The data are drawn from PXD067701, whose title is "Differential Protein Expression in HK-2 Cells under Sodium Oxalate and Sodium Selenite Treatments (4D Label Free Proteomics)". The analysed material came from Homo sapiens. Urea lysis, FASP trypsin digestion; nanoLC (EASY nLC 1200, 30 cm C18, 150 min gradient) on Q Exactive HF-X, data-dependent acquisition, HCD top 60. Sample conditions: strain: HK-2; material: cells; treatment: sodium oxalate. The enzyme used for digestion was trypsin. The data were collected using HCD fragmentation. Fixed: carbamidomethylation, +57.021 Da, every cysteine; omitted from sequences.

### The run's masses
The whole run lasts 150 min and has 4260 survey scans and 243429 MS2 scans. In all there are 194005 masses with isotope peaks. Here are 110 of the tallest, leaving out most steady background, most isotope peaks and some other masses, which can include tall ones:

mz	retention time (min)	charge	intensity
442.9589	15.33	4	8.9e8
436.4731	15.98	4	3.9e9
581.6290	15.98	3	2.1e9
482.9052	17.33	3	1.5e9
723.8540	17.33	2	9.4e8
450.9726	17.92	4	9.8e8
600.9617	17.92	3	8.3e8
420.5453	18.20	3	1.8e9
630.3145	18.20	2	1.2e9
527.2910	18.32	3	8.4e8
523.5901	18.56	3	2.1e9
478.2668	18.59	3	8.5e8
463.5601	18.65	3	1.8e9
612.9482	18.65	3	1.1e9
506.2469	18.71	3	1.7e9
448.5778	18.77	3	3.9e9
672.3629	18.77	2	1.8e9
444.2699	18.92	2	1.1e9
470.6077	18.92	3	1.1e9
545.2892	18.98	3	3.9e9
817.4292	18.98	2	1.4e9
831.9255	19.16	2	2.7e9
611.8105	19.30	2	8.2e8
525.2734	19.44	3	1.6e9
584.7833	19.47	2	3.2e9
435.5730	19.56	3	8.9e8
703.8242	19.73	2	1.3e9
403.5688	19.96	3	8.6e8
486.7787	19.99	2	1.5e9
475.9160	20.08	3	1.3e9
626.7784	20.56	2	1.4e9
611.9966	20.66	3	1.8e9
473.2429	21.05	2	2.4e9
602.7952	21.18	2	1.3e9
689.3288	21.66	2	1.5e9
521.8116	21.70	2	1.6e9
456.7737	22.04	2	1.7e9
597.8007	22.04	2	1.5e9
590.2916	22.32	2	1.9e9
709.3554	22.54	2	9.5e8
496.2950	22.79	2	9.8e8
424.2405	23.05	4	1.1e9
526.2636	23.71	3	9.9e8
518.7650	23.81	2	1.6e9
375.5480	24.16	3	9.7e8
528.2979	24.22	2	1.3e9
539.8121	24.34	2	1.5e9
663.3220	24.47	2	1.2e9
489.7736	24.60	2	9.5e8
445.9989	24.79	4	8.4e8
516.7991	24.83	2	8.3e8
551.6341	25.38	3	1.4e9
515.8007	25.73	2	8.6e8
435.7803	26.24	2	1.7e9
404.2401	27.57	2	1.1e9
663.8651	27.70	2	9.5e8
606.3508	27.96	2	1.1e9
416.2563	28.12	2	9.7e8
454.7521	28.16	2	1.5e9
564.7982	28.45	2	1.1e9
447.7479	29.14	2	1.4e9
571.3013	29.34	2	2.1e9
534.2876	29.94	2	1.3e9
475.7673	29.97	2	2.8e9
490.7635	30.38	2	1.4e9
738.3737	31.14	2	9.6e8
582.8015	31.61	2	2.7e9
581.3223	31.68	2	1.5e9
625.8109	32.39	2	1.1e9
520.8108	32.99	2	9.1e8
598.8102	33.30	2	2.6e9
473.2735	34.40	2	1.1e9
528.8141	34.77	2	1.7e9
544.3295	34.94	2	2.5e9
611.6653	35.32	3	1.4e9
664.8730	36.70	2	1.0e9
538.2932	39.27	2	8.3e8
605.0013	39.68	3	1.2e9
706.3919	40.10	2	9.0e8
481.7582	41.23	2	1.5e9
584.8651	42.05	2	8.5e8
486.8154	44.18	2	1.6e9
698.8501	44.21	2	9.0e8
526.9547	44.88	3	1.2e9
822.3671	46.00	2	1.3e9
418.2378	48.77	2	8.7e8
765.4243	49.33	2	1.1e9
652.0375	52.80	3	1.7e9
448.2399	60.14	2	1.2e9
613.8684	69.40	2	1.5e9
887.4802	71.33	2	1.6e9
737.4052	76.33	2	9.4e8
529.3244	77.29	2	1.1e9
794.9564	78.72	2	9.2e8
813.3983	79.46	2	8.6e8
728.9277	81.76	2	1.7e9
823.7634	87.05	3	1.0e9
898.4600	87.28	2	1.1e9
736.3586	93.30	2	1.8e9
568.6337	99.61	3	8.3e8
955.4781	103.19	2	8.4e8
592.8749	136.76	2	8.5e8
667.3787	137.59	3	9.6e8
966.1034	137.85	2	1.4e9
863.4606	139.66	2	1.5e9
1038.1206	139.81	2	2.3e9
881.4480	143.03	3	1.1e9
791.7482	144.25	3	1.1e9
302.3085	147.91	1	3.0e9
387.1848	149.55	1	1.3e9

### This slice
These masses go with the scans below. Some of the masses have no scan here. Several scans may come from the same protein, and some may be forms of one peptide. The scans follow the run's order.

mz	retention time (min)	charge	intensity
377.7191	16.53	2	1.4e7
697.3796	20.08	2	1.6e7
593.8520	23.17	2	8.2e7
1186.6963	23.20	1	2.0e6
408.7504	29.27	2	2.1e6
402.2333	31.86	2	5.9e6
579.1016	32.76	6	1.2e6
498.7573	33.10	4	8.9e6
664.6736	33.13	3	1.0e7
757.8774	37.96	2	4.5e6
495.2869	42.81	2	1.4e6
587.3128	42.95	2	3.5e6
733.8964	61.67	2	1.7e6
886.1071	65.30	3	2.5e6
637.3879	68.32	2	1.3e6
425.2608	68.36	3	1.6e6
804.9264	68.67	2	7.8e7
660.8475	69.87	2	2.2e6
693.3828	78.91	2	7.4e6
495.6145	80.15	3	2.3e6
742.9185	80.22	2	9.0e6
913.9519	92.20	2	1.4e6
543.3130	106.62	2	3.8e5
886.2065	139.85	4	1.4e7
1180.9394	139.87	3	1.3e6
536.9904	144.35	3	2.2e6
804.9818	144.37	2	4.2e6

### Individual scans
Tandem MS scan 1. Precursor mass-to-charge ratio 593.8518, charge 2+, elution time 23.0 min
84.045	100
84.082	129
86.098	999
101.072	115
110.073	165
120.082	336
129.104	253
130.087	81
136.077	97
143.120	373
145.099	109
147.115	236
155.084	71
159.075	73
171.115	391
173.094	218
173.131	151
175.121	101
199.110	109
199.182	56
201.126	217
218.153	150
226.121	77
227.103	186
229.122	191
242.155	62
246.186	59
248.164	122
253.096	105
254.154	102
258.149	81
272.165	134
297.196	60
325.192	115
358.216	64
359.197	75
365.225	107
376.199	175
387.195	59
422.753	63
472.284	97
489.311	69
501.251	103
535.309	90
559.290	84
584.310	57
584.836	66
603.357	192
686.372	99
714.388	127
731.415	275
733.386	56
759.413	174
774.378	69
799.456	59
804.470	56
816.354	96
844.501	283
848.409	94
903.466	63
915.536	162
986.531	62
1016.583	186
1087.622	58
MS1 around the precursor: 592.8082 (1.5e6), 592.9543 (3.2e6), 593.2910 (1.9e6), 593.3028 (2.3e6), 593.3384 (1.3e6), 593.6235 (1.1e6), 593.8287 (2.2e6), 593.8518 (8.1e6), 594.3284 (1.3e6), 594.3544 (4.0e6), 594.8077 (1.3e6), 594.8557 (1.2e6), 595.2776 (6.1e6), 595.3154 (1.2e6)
Possible identities:
1. VATALQNLQTK	near certain, 99%
Peak assignments: 86.098 -> L/I immonium, 171.115 -> b2, 143.120 -> a2, 844.501 -> y7, 731.415 -> y6, 129.104 -> y1-H2O, 147.115 -> y1, 173.094 -> AT internal, 603.357 -> y5, 1016.583 -> y9, 915.536 -> y8, 272.165 -> b3, 84.082 -> K-NH3 immonium, 714.388 -> y6-NH3, 248.164 -> y2, 101.072 -> Q immonium, 325.192 -> b4-H2O, 145.099 -> AT-CO internal, 254.154 -> b3-H2O, 84.045 -> Q-NH3 immonium, 472.284 -> y4-NH3, 535.309 -> y10-H2O^2, 130.087 -> y1-NH3, 359.197 -> y3-NH3, 155.084 -> AT-H2O internal, 489.311 -> y4, 358.216 -> y3-H2O, 422.753 -> y7^2, 242.155 -> LQ internal, 1087.622 -> y10

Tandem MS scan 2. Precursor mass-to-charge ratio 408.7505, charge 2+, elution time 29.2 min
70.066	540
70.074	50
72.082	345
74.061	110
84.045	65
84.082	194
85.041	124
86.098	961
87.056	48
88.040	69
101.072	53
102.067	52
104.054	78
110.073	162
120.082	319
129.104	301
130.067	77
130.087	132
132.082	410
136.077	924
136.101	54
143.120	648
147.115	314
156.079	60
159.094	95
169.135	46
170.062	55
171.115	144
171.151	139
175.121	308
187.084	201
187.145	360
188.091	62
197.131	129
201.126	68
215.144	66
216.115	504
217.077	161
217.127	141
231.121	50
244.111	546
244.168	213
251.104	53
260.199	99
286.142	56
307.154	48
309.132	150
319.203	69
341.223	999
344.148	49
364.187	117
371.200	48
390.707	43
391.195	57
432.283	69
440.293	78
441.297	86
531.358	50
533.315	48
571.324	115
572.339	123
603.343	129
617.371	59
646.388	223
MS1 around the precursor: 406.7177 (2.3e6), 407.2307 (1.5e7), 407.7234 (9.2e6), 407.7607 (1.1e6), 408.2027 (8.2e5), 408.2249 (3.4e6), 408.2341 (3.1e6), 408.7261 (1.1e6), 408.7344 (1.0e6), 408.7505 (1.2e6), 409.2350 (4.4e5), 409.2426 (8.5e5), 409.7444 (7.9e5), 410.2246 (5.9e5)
Possible identities:
1. GLDVLTAK	likely, 75%
2. another sequence or form	long shot, 25%
Peak assignments: 86.098 -> L/I immonium, 143.120 -> a2, 72.082 -> V immonium, 147.115 -> y1, 129.104 -> y1-H2O, 646.388 -> y6, 84.082 -> K-NH3 immonium, 171.115 -> b2, 130.087 -> y1-NH3, 74.061 -> T immonium, 319.203 -> y3, 88.040 -> D immonium, 432.283 -> y4, 201.126 -> y2-NH3, 286.142 -> b3, 531.358 -> y5

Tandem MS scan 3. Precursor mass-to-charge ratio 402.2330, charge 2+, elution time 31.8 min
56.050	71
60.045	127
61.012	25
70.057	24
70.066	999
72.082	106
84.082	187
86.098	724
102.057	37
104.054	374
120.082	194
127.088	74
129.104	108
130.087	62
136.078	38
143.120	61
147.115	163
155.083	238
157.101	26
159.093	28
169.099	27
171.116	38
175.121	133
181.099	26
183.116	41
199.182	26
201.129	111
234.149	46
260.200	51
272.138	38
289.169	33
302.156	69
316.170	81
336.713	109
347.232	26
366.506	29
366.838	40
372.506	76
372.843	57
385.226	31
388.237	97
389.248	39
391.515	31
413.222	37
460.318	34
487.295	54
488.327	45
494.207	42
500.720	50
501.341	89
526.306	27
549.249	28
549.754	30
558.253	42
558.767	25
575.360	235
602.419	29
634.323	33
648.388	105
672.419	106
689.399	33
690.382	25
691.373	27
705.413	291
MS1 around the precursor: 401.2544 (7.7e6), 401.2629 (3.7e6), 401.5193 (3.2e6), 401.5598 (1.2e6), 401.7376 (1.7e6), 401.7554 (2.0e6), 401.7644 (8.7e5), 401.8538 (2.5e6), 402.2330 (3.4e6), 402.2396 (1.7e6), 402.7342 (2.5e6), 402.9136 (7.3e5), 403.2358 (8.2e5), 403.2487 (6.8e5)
Possible identities:
1. MPPAFIK	toss-up, 50%
2. another sequence or form	toss-up, 50%
Peak assignments: 70.066 -> P immonium, 86.098 -> L/I immonium, 104.054 -> M immonium, 575.360 -> y5, 120.082 -> F immonium, 84.082 -> K-NH3 immonium, 147.115 -> y1, 336.713 -> y6^2, 129.104 -> y1-H2O, 672.419 -> y6, 316.170 -> PAF internal, 130.087 -> y1-NH3, 260.200 -> y2, 413.222 -> PPAF internal, 169.099 -> PA internal

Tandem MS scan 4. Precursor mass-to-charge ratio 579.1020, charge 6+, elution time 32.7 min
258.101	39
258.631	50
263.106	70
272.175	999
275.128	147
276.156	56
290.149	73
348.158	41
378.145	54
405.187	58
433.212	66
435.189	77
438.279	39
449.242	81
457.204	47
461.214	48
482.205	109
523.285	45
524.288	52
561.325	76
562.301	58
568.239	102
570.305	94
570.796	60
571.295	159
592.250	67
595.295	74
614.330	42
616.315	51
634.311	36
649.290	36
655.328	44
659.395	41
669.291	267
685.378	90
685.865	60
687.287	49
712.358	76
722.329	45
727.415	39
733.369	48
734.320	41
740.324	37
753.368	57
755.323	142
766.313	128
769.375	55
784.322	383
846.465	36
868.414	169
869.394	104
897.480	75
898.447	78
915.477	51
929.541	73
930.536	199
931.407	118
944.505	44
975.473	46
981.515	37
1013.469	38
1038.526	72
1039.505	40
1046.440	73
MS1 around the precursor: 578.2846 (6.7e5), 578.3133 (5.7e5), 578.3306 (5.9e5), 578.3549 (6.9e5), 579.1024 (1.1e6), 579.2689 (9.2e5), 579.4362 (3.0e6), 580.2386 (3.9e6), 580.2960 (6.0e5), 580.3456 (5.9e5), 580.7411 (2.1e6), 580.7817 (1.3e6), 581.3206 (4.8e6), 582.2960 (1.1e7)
Possible identities:
1. HHWMYNATSYHHSYEDTGLLCIHASADPR	very likely, 90%
Peak assignments: 272.175 -> y2, 275.128 -> b2, 755.323 -> b5, 435.189 -> b6^2, 592.250 -> b4, 433.212 -> a3, 753.368 -> y7, 616.315 -> y6, 687.287 -> b16^3, 461.214 -> b3, 655.328 -> y12^2

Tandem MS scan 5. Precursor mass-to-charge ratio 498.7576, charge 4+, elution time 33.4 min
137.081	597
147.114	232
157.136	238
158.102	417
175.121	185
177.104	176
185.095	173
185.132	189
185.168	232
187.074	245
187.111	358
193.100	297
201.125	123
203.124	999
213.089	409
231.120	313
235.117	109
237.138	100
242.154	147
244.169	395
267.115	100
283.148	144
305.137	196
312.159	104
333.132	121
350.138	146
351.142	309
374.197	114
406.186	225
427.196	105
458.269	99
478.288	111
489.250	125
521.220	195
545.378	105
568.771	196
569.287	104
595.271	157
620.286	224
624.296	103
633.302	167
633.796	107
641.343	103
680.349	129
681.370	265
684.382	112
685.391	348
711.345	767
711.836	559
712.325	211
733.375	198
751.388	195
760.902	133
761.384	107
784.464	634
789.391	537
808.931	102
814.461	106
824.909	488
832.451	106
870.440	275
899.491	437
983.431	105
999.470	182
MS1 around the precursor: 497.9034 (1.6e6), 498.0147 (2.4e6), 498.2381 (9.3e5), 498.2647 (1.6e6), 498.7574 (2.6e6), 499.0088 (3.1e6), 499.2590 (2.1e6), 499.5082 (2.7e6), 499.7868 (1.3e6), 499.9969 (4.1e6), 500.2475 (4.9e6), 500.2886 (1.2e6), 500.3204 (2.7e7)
Possible identities:
1. MVLAGVGVEHEHLVDCAR	near certain, 99%
Peak assignments: 203.124 -> a2, 711.345 -> y12^2, 789.391 -> y14^2, 824.909 -> y15^2, 231.120 -> b2, 870.440 -> y7, 406.186 -> y3, 620.286 -> y5, 733.375 -> y6, 568.771 -> y9^2, 521.220 -> y4, 175.121 -> y1, 999.470 -> y8, 633.302 -> y10^2, 242.154 -> LAG internal, 624.296 -> y10-H2O^2

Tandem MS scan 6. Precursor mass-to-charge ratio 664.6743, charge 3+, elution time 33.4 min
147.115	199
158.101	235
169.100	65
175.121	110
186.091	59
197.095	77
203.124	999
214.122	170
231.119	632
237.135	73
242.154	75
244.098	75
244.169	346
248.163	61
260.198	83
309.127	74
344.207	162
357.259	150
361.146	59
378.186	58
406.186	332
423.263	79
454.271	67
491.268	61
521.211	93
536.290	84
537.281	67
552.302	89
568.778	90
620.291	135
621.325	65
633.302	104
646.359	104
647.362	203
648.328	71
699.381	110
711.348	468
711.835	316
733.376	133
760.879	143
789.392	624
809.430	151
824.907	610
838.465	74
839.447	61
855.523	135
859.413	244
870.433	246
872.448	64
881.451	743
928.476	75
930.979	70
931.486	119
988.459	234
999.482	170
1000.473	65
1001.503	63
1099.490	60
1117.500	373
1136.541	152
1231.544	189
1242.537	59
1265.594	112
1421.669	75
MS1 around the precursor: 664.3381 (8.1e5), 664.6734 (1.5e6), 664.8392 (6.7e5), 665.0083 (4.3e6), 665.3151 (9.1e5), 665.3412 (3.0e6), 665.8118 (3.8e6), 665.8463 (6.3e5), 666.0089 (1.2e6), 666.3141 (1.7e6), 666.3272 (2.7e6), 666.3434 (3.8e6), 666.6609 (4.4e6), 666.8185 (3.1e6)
Same neutral mass as scan 5, in a different charge state and at about the same time. Shared peaks include scan 5's y6, y7, y8, y9^2, y10^2, y12^2, y14^2 and y15^2.
Possible identities:
1. MVLAGVGVEHEHLVDCAR	near certain, 99%
Peak assignments: 203.124 -> a2, 881.451 -> y16^2, 231.119 -> b2, 789.392 -> y14^2, 824.907 -> y15^2, 711.348 -> y12^2, 406.186 -> y3, 870.433 -> y7, 214.122 -> GVG internal, 999.482 -> y8, 344.207 -> b3, 1136.541 -> y9, 760.879 -> y13^2, 620.291 -> y5, 733.376 -> y6, 931.486 -> y17^2 M+1, 1265.594 -> y10, 175.121 -> y1, 633.302 -> y10^2, 521.211 -> y4, 568.778 -> y9^2, 1421.669 -> y12, 242.154 -> LAG internal, 838.465 -> b9-H2O, 930.979 -> y17^2, 621.325 -> b12-H2O^2, 872.448 -> y16-H2O^2

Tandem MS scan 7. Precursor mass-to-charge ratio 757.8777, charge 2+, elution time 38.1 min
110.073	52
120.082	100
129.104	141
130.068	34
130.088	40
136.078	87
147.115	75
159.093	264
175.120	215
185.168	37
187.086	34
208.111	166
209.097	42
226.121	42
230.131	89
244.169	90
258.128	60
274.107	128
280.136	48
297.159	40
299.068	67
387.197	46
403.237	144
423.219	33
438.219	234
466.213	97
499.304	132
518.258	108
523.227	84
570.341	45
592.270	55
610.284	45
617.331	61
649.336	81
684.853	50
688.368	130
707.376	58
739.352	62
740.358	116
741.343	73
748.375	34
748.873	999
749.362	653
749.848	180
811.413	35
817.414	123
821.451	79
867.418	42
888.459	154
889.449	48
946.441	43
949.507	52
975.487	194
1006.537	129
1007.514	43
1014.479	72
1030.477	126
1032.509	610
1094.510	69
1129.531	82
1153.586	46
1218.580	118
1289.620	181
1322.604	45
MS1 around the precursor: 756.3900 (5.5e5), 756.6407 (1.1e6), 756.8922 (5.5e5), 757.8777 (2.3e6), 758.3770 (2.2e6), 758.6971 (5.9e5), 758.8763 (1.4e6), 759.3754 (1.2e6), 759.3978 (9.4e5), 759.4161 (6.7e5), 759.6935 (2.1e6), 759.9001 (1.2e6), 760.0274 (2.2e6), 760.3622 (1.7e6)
Possible identities:
1. QPAWGSAEAVDIDR	near certain, 99%
Peak assignments: 748.873 -> precursor-H2O^2, 749.362 -> precursor-NH3^2, 1032.509 -> y10, 159.093 -> W immonium, 175.120 -> y1, 975.487 -> y9, 1289.620 -> y12, 208.111 -> b2-H2O, 888.459 -> y8, 403.237 -> y3, 688.368 -> y6, 817.414 -> y7, 1218.580 -> y11, 518.258 -> y4, 466.213 -> b4-NH3, 230.131 -> AW-CO internal, 523.227 -> b5-NH3, 1014.479 -> y10-H2O, 1094.510 -> b11-H2O, 617.331 -> y5, 258.128 -> AW internal, 280.136 -> b3-NH3, 1322.604 -> b13-H2O, 226.121 -> b2, 209.097 -> b2-NH3, 297.159 -> b3

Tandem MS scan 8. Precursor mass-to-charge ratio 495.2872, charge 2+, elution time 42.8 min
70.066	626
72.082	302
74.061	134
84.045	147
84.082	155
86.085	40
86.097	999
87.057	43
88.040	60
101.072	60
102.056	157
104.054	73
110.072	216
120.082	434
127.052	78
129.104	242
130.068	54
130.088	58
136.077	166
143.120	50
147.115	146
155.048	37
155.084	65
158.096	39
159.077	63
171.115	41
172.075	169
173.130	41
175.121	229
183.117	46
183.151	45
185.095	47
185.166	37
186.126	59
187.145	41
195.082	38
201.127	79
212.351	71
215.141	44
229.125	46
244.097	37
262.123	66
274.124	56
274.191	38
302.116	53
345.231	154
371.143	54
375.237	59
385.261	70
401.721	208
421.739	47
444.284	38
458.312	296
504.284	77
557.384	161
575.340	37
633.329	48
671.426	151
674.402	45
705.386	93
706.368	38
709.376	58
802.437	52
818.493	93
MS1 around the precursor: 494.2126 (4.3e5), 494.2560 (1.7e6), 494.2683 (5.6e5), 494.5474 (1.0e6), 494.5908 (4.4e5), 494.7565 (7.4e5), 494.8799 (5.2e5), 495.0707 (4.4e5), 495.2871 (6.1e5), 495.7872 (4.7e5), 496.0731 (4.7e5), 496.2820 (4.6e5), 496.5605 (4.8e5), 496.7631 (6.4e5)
Possible identities:
1. GNFNVLAVR	near certain, 99%
Peak assignments: 86.097 -> L/I immonium, 120.082 -> F immonium, 72.082 -> V immonium, 458.312 -> y4, 175.121 -> y1, 172.075 -> b2, 557.384 -> y5, 345.231 -> y3, 671.426 -> y6, 818.493 -> y7, 262.123 -> NF internal, 302.116 -> b3-NH3, 143.120 -> AV-CO internal, 87.057 -> N immonium, 171.115 -> AV internal, 158.096 -> y1-NH3, 274.191 -> y2, 155.048 -> b2-NH3

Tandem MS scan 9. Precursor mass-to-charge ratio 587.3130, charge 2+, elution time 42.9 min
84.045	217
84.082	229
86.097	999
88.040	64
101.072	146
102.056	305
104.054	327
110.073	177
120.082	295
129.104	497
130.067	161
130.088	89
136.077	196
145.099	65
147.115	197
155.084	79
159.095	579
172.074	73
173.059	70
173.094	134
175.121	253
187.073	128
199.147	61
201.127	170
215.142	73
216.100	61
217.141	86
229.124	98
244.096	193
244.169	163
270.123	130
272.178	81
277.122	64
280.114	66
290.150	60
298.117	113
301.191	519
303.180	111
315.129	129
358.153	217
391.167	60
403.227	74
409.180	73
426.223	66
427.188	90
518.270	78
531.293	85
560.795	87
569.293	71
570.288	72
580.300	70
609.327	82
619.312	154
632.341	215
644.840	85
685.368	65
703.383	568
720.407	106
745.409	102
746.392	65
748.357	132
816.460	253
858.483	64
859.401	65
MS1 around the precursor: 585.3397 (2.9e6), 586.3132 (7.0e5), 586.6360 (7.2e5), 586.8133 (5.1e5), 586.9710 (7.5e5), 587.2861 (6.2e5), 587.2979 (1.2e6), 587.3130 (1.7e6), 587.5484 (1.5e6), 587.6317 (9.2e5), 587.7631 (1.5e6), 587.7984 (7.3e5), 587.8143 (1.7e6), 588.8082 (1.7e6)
Possible identities:
1. GNWLATVEQR	near certain, 99%
Peak assignments: 86.097 -> L/I immonium, 159.095 -> W immonium, 703.383 -> y6, 102.056 -> E immonium, 175.121 -> y1, 816.460 -> y7, 84.045 -> E-H2O immonium, 358.153 -> b3, 632.341 -> y5, 101.072 -> Q immonium, 303.180 -> y2, 531.293 -> y4, 172.074 -> b2, 685.368 -> y6-H2O

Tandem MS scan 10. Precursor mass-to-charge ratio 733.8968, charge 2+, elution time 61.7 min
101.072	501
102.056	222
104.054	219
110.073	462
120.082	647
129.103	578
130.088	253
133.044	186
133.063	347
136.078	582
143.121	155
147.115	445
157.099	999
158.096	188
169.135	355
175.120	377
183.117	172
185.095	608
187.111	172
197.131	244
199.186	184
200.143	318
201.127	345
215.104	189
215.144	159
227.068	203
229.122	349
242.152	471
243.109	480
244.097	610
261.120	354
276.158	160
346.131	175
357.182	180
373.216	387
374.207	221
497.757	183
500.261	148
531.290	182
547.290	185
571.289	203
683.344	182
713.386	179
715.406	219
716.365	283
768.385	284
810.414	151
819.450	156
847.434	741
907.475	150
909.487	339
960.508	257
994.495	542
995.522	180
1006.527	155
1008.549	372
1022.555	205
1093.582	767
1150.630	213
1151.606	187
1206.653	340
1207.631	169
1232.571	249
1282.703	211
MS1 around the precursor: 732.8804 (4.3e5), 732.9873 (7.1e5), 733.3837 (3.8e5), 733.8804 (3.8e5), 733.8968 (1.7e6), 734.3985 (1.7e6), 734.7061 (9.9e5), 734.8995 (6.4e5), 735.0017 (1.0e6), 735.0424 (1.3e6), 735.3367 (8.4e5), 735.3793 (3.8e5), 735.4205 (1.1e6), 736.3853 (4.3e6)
Possible identities:
1. SPPVLSHEFVLQN	near certain, 99%
Peak assignments: 157.099 -> a2, 1093.582 -> b10, 847.434 -> b8, 120.082 -> F immonium, 244.097 -> y2-NH3, 185.095 -> b2, 994.495 -> b9, 101.072 -> Q immonium, 243.109 -> y2-H2O, 110.073 -> H immonium, 261.120 -> y2, 133.063 -> y1, 1206.653 -> b11, 102.056 -> E immonium, 374.207 -> y3, 1282.703 -> y11, 547.290 -> b10^2, 497.757 -> b9^2, 357.182 -> y3-NH3

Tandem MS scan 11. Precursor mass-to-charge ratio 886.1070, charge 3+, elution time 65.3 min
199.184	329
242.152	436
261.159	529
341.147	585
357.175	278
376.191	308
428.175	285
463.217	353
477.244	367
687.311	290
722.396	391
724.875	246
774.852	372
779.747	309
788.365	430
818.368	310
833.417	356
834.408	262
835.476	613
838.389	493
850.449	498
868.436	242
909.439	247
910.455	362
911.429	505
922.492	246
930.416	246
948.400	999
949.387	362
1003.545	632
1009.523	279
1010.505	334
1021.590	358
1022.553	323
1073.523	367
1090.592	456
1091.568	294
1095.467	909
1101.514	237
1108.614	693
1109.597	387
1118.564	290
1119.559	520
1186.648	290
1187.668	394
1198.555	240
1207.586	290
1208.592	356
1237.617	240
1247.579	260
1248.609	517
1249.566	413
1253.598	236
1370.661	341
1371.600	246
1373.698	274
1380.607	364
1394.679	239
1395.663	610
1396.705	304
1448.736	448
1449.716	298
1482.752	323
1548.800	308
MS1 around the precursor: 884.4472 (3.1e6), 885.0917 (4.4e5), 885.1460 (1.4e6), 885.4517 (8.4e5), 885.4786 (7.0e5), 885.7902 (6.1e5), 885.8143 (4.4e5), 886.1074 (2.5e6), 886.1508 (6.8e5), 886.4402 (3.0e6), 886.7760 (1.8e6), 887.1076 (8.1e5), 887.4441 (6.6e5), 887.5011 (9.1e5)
Possible identities:
1. LGATIEHISVSPAGDLFCTSHSDNK	near certain, 99%
Peak assignments: 948.400 -> y8, 1095.467 -> y9, 1108.614 -> b11, 1003.545 -> b10-H2O, 835.476 -> b8, 341.147 -> PAGD internal, 261.159 -> y2, 911.429 -> y17^2, 1090.592 -> b11-H2O, 1448.736 -> b15, 242.152 -> b3, 788.365 -> y7, 1187.668 -> b12-H2O, 722.396 -> b7, 774.852 -> y14^2, 1380.607 -> y12, 1021.590 -> b10, 463.217 -> y4, 818.368 -> y15^2, 376.191 -> y3, 687.311 -> y6, 922.492 -> b9, 724.875 -> b15^2, 1198.555 -> b23^2

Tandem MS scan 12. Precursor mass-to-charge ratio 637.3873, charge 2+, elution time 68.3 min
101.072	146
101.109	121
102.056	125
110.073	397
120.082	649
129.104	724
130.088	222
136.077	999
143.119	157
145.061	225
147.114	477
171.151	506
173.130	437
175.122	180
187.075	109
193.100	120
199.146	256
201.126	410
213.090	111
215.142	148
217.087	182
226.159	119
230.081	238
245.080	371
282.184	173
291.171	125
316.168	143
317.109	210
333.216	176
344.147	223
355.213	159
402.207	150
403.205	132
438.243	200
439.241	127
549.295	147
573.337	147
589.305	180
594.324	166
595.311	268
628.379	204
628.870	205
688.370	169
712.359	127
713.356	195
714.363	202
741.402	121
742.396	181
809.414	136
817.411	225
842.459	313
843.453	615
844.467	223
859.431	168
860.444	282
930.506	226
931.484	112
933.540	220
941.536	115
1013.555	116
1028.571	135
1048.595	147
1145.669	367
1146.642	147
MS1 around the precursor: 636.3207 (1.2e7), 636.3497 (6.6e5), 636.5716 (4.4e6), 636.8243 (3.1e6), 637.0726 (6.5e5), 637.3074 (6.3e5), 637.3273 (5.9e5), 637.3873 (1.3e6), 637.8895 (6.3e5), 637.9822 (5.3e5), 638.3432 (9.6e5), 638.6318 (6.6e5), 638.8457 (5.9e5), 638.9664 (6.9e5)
Possible identities:
1. KPDIFQLVSVK	near certain, 98%
Peak assignments: 129.104 -> y1-H2O, 120.082 -> F immonium, 147.114 -> y1, 1145.669 -> y10, 130.088 -> y1-NH3, 628.870 -> precursor-NH3^2, 628.379 -> precursor-H2O^2, 333.216 -> y3, 573.337 -> y10^2, 1048.595 -> y9, 101.072 -> Q immonium, 1028.571 -> b9, 712.359 -> b6-NH3, 101.109 -> a1, 226.159 -> b2, 941.536 -> b8

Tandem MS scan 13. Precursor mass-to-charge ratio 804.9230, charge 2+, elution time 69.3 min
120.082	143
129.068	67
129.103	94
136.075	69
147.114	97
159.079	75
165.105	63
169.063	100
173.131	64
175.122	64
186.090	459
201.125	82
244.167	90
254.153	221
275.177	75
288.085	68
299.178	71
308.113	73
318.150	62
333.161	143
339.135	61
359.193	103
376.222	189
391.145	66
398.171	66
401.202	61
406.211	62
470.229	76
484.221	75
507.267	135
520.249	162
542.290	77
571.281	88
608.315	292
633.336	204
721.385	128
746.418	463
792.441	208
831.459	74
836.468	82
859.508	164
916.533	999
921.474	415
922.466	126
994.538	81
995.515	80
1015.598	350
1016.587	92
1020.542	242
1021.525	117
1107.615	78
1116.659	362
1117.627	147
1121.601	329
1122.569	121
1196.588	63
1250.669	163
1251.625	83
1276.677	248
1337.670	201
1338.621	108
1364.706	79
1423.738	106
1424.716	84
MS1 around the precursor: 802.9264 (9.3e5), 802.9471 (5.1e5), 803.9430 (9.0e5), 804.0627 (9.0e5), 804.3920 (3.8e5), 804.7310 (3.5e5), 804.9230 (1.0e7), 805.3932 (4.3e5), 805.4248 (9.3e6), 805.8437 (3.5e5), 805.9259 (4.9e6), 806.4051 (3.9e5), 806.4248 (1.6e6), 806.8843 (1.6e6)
Possible identities:
1. GQFCTVGILINSGSR	near certain, 99%
Peak assignments: 916.533 -> y9, 746.418 -> y7, 186.090 -> b2, 1116.659 -> y11, 1015.598 -> y10, 1276.677 -> y12, 633.336 -> y6, 859.508 -> y8, 520.249 -> y5, 120.082 -> F immonium, 333.161 -> b3, 1423.738 -> y13, 169.063 -> b2-NH3, 201.125 -> TV internal, 175.122 -> y1, 173.131 -> TV-CO internal, 406.211 -> y4

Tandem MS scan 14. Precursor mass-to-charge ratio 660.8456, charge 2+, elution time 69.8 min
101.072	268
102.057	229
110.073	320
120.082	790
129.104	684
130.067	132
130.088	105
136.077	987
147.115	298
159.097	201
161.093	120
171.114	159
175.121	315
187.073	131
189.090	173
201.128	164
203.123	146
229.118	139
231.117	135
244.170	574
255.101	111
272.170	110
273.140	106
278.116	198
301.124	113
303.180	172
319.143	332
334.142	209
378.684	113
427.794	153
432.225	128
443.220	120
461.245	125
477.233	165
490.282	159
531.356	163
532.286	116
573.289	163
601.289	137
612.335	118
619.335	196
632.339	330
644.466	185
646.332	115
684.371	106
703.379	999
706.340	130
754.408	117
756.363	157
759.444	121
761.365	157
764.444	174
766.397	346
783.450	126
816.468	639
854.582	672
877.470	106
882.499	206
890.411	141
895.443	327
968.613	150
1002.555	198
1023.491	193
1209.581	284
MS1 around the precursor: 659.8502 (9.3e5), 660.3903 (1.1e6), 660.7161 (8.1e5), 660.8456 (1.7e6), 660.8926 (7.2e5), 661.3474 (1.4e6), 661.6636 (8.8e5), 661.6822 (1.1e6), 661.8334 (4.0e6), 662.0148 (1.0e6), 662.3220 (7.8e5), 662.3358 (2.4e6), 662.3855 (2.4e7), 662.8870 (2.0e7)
Against scan 9, this peptide measures about 147.07 Da heavier. The peaks in common include scan 9's y1, y2, y5, y6 and y7. Shifted by that mass: scan 9's b2 to 319.143 (b3 here).
Possible identities:
1. FGNWLATVEQR	near certain, 99%
Peak assignments: 703.379 -> y6, 120.082 -> F immonium, 816.468 -> y7, 319.143 -> b3, 632.339 -> y5, 175.121 -> y1, 101.072 -> Q immonium, 102.057 -> E immonium, 1002.555 -> y8, 303.180 -> y2, 601.289 -> b5-NH3, 432.225 -> y3

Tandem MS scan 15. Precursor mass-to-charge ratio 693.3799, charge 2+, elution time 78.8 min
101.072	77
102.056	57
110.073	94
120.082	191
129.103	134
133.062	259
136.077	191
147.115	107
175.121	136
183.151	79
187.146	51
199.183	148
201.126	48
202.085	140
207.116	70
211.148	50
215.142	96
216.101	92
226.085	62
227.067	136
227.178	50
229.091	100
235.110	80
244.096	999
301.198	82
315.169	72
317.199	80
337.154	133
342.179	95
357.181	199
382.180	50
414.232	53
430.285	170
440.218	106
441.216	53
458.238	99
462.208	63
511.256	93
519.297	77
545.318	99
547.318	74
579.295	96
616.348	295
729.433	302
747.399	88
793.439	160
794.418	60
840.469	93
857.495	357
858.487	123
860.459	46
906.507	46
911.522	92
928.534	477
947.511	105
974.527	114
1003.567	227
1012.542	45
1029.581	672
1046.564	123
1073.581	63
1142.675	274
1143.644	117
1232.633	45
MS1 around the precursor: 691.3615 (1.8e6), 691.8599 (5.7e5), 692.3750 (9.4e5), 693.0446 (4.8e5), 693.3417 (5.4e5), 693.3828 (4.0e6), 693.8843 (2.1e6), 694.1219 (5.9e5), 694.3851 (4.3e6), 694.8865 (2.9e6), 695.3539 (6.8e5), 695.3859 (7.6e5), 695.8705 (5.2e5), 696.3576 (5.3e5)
Possible identities:
1. DQLTAQLADLAAR	near certain, 99%
Peak assignments: 244.096 -> b2, 1029.581 -> y10, 928.534 -> y9, 857.495 -> y8, 729.433 -> y7, 616.348 -> y6, 1142.675 -> y11, 357.181 -> b3, 430.285 -> y4, 175.121 -> y1, 227.067 -> b2-NH3, 440.218 -> b4-H2O, 458.238 -> b4, 545.318 -> y5, 215.142 -> LT internal, 511.256 -> b5-H2O, 840.469 -> y8-NH3, 216.101 -> a2, 317.199 -> y3, 101.072 -> Q immonium, 226.085 -> b2-H2O, 187.146 -> LT-CO internal, 1012.542 -> y10-NH3

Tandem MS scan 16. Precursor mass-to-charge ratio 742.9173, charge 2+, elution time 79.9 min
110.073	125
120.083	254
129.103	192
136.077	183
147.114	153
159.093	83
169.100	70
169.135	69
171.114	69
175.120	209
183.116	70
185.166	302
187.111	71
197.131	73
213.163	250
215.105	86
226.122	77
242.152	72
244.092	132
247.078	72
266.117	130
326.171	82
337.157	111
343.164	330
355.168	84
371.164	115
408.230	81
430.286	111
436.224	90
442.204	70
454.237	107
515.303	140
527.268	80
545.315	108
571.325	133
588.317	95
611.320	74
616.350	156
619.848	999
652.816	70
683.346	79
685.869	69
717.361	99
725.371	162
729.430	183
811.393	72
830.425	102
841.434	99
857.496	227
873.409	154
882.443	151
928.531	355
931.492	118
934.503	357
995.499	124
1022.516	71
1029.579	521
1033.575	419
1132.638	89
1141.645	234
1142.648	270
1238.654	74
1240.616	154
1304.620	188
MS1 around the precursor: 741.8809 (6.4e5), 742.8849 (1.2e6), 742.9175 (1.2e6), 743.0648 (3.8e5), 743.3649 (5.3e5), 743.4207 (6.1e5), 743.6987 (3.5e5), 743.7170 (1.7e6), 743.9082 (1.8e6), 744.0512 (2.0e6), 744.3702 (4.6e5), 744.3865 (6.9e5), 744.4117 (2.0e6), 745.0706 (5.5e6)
Against scan 15, this peptide measures about 99.07 Da heavier. Shared peaks include that scan's y1, y4, y5, y6, y7, y8, y9 and y10. Shifted by that mass: that scan's b2 to 343.164 (b3 here).
Possible identities:
1. VDQLTAQLADLAAR	near certain, 99%
Peak assignments: 1029.579 -> y10, 928.531 -> y9, 343.164 -> b3, 1142.648 -> y11, 857.496 -> y8, 175.120 -> y1, 729.430 -> y7, 616.350 -> y6, 515.303 -> y10^2, 430.286 -> y4, 545.315 -> y5, 215.105 -> b2, 611.320 -> b6-NH3, 187.111 -> a2

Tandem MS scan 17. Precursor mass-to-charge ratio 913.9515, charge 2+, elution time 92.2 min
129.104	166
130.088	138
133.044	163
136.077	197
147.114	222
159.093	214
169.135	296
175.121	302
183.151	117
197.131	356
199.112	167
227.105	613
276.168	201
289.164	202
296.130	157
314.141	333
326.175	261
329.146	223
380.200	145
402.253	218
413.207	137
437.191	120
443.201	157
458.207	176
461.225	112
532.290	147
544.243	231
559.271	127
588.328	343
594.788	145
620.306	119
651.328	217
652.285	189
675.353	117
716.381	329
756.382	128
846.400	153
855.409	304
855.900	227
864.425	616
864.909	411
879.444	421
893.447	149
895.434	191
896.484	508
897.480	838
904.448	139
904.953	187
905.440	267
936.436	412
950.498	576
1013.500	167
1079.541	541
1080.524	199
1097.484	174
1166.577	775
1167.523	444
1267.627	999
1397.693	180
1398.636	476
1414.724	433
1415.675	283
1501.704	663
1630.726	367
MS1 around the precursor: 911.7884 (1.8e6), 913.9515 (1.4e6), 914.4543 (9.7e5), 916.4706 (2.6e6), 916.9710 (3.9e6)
Possible identities:
1. VPESFTSEAYQWLNR	near certain, 99%
Peak assignments: 1267.627 -> y10, 1166.577 -> y9, 1501.704 -> y12, 864.425 -> y14^2, 227.105 -> PE internal, 950.498 -> y7, 1079.541 -> y8, 879.444 -> y6, 1630.726 -> y13, 197.131 -> b2, 588.328 -> y4, 716.381 -> y5, 855.409 -> y14-H2O^2, 175.121 -> y1, 169.135 -> a2, 905.440 -> precursor-NH3^2, 326.175 -> b3, 855.900 -> y14-NH3^2, 402.253 -> y3, 159.093 -> W immonium, 289.164 -> y2, 136.077 -> Y immonium, 904.953 -> precursor-H2O^2, 199.112 -> PE-CO internal, 413.207 -> b4

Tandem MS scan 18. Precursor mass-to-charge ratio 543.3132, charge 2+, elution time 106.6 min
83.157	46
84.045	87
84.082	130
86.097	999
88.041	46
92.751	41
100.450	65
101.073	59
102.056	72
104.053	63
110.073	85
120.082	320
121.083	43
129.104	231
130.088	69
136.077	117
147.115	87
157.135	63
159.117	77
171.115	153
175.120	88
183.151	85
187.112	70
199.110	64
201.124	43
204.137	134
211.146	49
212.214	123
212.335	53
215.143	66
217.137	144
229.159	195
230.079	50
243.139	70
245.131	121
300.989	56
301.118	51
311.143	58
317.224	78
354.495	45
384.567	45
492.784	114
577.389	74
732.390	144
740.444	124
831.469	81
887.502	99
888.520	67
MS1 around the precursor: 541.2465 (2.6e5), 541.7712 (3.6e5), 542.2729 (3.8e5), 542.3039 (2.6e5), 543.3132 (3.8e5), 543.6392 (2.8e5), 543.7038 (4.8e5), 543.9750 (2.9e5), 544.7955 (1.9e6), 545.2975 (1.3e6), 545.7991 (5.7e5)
Possible identities:
1. TPFYFILGK	near certain, 99%
Peak assignments: 86.097 -> L/I immonium, 120.082 -> F immonium, 129.104 -> y1-H2O, 171.115 -> a2, 217.137 -> PF-CO internal, 204.137 -> y2, 84.082 -> K-NH3 immonium, 740.444 -> y6, 245.131 -> PF internal, 136.077 -> Y immonium, 492.784 -> y8^2, 147.115 -> y1, 317.224 -> y3, 187.112 -> y2-NH3, 130.088 -> y1-NH3, 199.110 -> b2, 311.143 -> FY internal, 121.083 -> F immonium M+1

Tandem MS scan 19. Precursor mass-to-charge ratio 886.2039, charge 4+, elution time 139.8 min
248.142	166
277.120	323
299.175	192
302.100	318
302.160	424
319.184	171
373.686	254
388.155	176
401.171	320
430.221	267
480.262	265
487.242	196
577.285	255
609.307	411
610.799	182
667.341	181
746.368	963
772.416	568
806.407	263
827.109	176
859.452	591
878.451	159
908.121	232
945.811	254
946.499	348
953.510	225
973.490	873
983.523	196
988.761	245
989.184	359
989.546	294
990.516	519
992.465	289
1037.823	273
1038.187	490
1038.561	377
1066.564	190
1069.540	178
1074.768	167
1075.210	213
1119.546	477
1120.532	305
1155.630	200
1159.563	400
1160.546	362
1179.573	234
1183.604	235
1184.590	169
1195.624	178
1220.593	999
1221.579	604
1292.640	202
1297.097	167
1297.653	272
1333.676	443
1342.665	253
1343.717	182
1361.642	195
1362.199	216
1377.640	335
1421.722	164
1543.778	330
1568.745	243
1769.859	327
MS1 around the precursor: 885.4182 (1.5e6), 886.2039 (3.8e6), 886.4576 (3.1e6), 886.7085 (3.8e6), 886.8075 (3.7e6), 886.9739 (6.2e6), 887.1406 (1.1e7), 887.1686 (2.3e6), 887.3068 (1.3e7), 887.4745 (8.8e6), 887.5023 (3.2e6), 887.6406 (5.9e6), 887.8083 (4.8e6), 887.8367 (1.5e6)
Possible identities:
1. MAVQFELEDLN(deam)LRPDPEPLLTEMIHEAAYR	very likely, 90%
Peak assignments: 1220.593 -> y10, 746.368 -> y6, 859.452 -> y7, 772.416 -> y13^2, 1038.187 -> y26^3, 1119.546 -> y9, 1333.676 -> y11, 302.160 -> b3, 609.307 -> y5, 1159.563 -> b10-NH3, 989.184 -> y25^3, 1543.778 -> y13, 1769.859 -> y15, 1297.653 -> y22^2, 430.221 -> y7^2, 480.262 -> y4, 577.285 -> b5, 373.686 -> y6^2, 1183.604 -> y20^2, 1362.199 -> y23^2, 487.242 -> y8-NH3^2, 299.175 -> AVQ internal, 610.799 -> y10^2, 667.341 -> y11^2, 1069.540 -> y18^2, 827.109 -> y21^3

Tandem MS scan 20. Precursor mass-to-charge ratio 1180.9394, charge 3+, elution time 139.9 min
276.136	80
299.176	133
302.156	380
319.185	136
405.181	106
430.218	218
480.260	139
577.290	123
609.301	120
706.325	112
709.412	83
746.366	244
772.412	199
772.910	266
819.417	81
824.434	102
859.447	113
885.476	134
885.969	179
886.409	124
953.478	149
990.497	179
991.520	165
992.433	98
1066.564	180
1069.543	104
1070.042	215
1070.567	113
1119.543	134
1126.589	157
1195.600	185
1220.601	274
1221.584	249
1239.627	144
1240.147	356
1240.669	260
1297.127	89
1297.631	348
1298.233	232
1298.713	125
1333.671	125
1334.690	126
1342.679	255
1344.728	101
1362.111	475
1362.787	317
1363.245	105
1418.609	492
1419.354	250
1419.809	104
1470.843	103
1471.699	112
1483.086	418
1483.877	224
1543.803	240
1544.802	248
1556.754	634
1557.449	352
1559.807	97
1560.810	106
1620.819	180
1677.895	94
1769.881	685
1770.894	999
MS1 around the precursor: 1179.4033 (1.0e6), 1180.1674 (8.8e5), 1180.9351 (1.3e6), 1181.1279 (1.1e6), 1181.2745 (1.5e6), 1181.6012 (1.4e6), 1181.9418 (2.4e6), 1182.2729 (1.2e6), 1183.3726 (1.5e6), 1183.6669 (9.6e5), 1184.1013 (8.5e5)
Relative to scan 19, the neutral mass is about 0.99 Da lighter. Shared peaks include that scan's y7, y9, y10, y11, y13, y13^2, y15 and y18^2.
Possible identities:
1. MAVQFELEDLNLRPDPEPLLTEMIHEAAYR	near certain, 99%
Peak assignments: 1770.894 -> precursor^2, 1769.881 -> y15, 302.156 -> b3, 1220.601 -> y10, 772.910 -> y13^2 M+1, 1544.802 -> y13 M+1, 746.366 -> y6, 1543.803 -> y13, 430.218 -> b4, 1070.042 -> y18^2 M+1, 772.412 -> y13^2, 990.497 -> y8, 1239.627 -> y21^2, 480.260 -> y4, 1119.543 -> y9, 299.176 -> AVQ internal, 1333.671 -> y11, 577.290 -> b5, 609.301 -> y5, 859.447 -> y7, 706.325 -> b6, 1560.810 -> b13 M+1, 405.181 -> QFE internal, 1069.543 -> y18^2, 1559.807 -> b13, 819.417 -> b7

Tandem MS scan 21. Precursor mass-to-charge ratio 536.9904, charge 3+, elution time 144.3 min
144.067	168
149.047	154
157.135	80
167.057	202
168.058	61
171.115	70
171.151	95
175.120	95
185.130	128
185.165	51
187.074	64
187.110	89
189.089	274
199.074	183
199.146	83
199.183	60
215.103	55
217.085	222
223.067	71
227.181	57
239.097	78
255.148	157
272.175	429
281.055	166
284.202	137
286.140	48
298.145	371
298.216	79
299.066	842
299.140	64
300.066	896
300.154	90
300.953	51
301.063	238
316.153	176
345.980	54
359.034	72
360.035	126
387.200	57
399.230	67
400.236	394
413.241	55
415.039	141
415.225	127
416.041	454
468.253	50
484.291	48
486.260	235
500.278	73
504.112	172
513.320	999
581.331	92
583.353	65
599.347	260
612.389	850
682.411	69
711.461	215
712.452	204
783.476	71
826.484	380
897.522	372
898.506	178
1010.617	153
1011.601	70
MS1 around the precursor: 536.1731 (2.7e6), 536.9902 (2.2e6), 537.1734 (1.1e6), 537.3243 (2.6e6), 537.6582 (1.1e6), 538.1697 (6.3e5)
Possible identities:
1. DTVVALLADVVLQPR	near certain, 99%
Peak assignments: 513.320 -> y4, 612.389 -> y5, 272.175 -> y2, 400.236 -> y3, 826.484 -> y7, 897.522 -> y8, 298.145 -> b3-H2O, 189.089 -> a2, 599.347 -> b6, 486.260 -> b5, 217.085 -> b2, 711.461 -> y6, 199.074 -> b2-H2O, 898.506 -> b9, 316.153 -> b3, 255.148 -> y2-NH3, 1010.617 -> y9, 284.202 -> VAL internal, 185.130 -> AL internal, 415.225 -> b4, 175.120 -> y1, 171.151 -> VV-CO internal, 581.331 -> b6-H2O, 199.146 -> VV internal, 157.135 -> AL-CO internal, 298.216 -> ALL internal, 783.476 -> b8, 171.115 -> VA internal, 399.230 -> LADV internal, 187.074 -> AD internal, 199.183 -> LL-CO internal, 227.181 -> LL internal, 468.253 -> b5-H2O

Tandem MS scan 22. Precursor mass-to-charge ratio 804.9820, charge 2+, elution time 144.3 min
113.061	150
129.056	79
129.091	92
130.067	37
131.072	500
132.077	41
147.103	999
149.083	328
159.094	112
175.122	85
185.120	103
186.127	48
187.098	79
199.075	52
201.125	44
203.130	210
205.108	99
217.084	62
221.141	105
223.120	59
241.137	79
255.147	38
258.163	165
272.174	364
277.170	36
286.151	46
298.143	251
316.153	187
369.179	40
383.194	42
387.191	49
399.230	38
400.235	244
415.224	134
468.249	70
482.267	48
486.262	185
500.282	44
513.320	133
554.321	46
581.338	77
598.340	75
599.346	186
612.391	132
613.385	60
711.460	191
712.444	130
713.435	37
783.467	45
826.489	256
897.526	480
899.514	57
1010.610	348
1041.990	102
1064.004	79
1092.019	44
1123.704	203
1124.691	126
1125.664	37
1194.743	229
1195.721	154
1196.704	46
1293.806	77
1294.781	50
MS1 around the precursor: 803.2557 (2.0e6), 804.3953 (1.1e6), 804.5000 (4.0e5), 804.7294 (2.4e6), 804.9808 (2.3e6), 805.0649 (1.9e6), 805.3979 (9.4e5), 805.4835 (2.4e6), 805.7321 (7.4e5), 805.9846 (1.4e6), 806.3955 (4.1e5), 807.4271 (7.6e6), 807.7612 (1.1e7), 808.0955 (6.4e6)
Same neutral mass as scan 21, in a different charge state and at about the same time. The peaks in common include scan 21's y2, y3, y4, y5, y6, y7, y8 and y9.
Possible identities:
1. DTVVALLADVVLQPR	near certain, 99%
Peak assignments: 897.526 -> y8, 272.174 -> y2, 1010.610 -> y9, 826.489 -> y7, 298.143 -> b3-H2O, 400.235 -> y3, 1194.743 -> y11, 1123.704 -> y10, 711.460 -> y6, 316.153 -> b3, 599.346 -> b6, 486.262 -> b5, 415.224 -> b4, 513.320 -> y4, 612.391 -> y5, 175.122 -> y1, 1293.806 -> y12, 581.338 -> b6-H2O, 468.249 -> b5-H2O, 217.084 -> b2, 199.075 -> b2-H2O, 783.467 -> b8, 201.125 -> TV internal, 399.230 -> LADV internal, 255.147 -> y2-NH3

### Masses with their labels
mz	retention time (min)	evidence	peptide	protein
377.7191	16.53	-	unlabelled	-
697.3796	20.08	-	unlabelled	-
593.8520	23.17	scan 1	VATALQNLQTK	VCL
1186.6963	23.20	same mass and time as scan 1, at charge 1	VATALQNLQTK	VCL
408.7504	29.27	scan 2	GLDVLTAK (uncertain)	VCL, if the peptide is right
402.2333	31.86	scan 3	MPPAFIK (only a guess)	VCL, if the peptide is right
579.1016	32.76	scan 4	HHWMYNATSYHHSYEDTGLLCIHASADPR	PMPCA
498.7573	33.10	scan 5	MVLAGVGVEHEHLVDCAR	PMPCA
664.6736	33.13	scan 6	MVLAGVGVEHEHLVDCAR	PMPCA
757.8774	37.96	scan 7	QPAWGSAEAVDIDR	PMPCA
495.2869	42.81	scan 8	GNFNVLAVR	TRAM1
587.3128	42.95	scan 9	GNWLATVEQR	WDR75
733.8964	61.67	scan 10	SPPVLSHEFVLQN	TRAM1
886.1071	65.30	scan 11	LGATIEHISVSPAGDLFCTSHSDNK	WDR75
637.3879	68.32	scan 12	KPDIFQLVSVK	WDR75
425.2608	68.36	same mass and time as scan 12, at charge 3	KPDIFQLVSVK	WDR75
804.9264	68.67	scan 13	GQFCTVGILINSGSR	PMPCA
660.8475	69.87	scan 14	FGNWLATVEQR	WDR75
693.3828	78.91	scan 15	DQLTAQLADLAAR	VCL
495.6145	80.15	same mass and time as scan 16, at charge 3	VDQLTAQLADLAAR	VCL
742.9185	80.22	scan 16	VDQLTAQLADLAAR	VCL
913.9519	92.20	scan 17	VPESFTSEAYQWLNR	WDR75
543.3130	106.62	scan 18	TPFYFILGK	WDR75
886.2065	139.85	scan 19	MAVQFELEDLN(deam)LRPDPEPLLTEMIHEAAYR	PMPCA
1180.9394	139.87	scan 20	MAVQFELEDLNLRPDPEPLLTEMIHEAAYR	PMPCA
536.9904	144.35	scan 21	DTVVALLADVVLQPR	PMPCA
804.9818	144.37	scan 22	DTVVALLADVVLQPR	PMPCA

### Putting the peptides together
- Scans 1, 15 and 16: 3 peptides of Vinculin (VCL, P18206). These scans cover residues 466-476 and 548-561 of its 1134 residues. Scans 2 and 3 may belong here too.
- Scans 4, 5, 6, 7, 13, 19, 20, 21 and 22: 6 peptides of Mitochondrial-processing peptidase subunit alpha (PMPCA, Q10713). These scans cover residues 85-99, 161-175, 186-215, 251-268, 275-288 and 371-399 of its 525 residues.
- Scans 8 and 10: 2 peptides of Translocating chain-associated membrane protein 1 (TRAM1, Q15629). These scans cover residues 10-22 and 289-297 of its 374 residues.
- Scans 9, 11, 12, 14, 17 and 18: 6 peptides of WD repeat-containing protein 75 (WDR75, Q8IWA0). These scans cover residues 123-133, 289-313, 398-408, 639-653 and 693-701 of its 830 residues.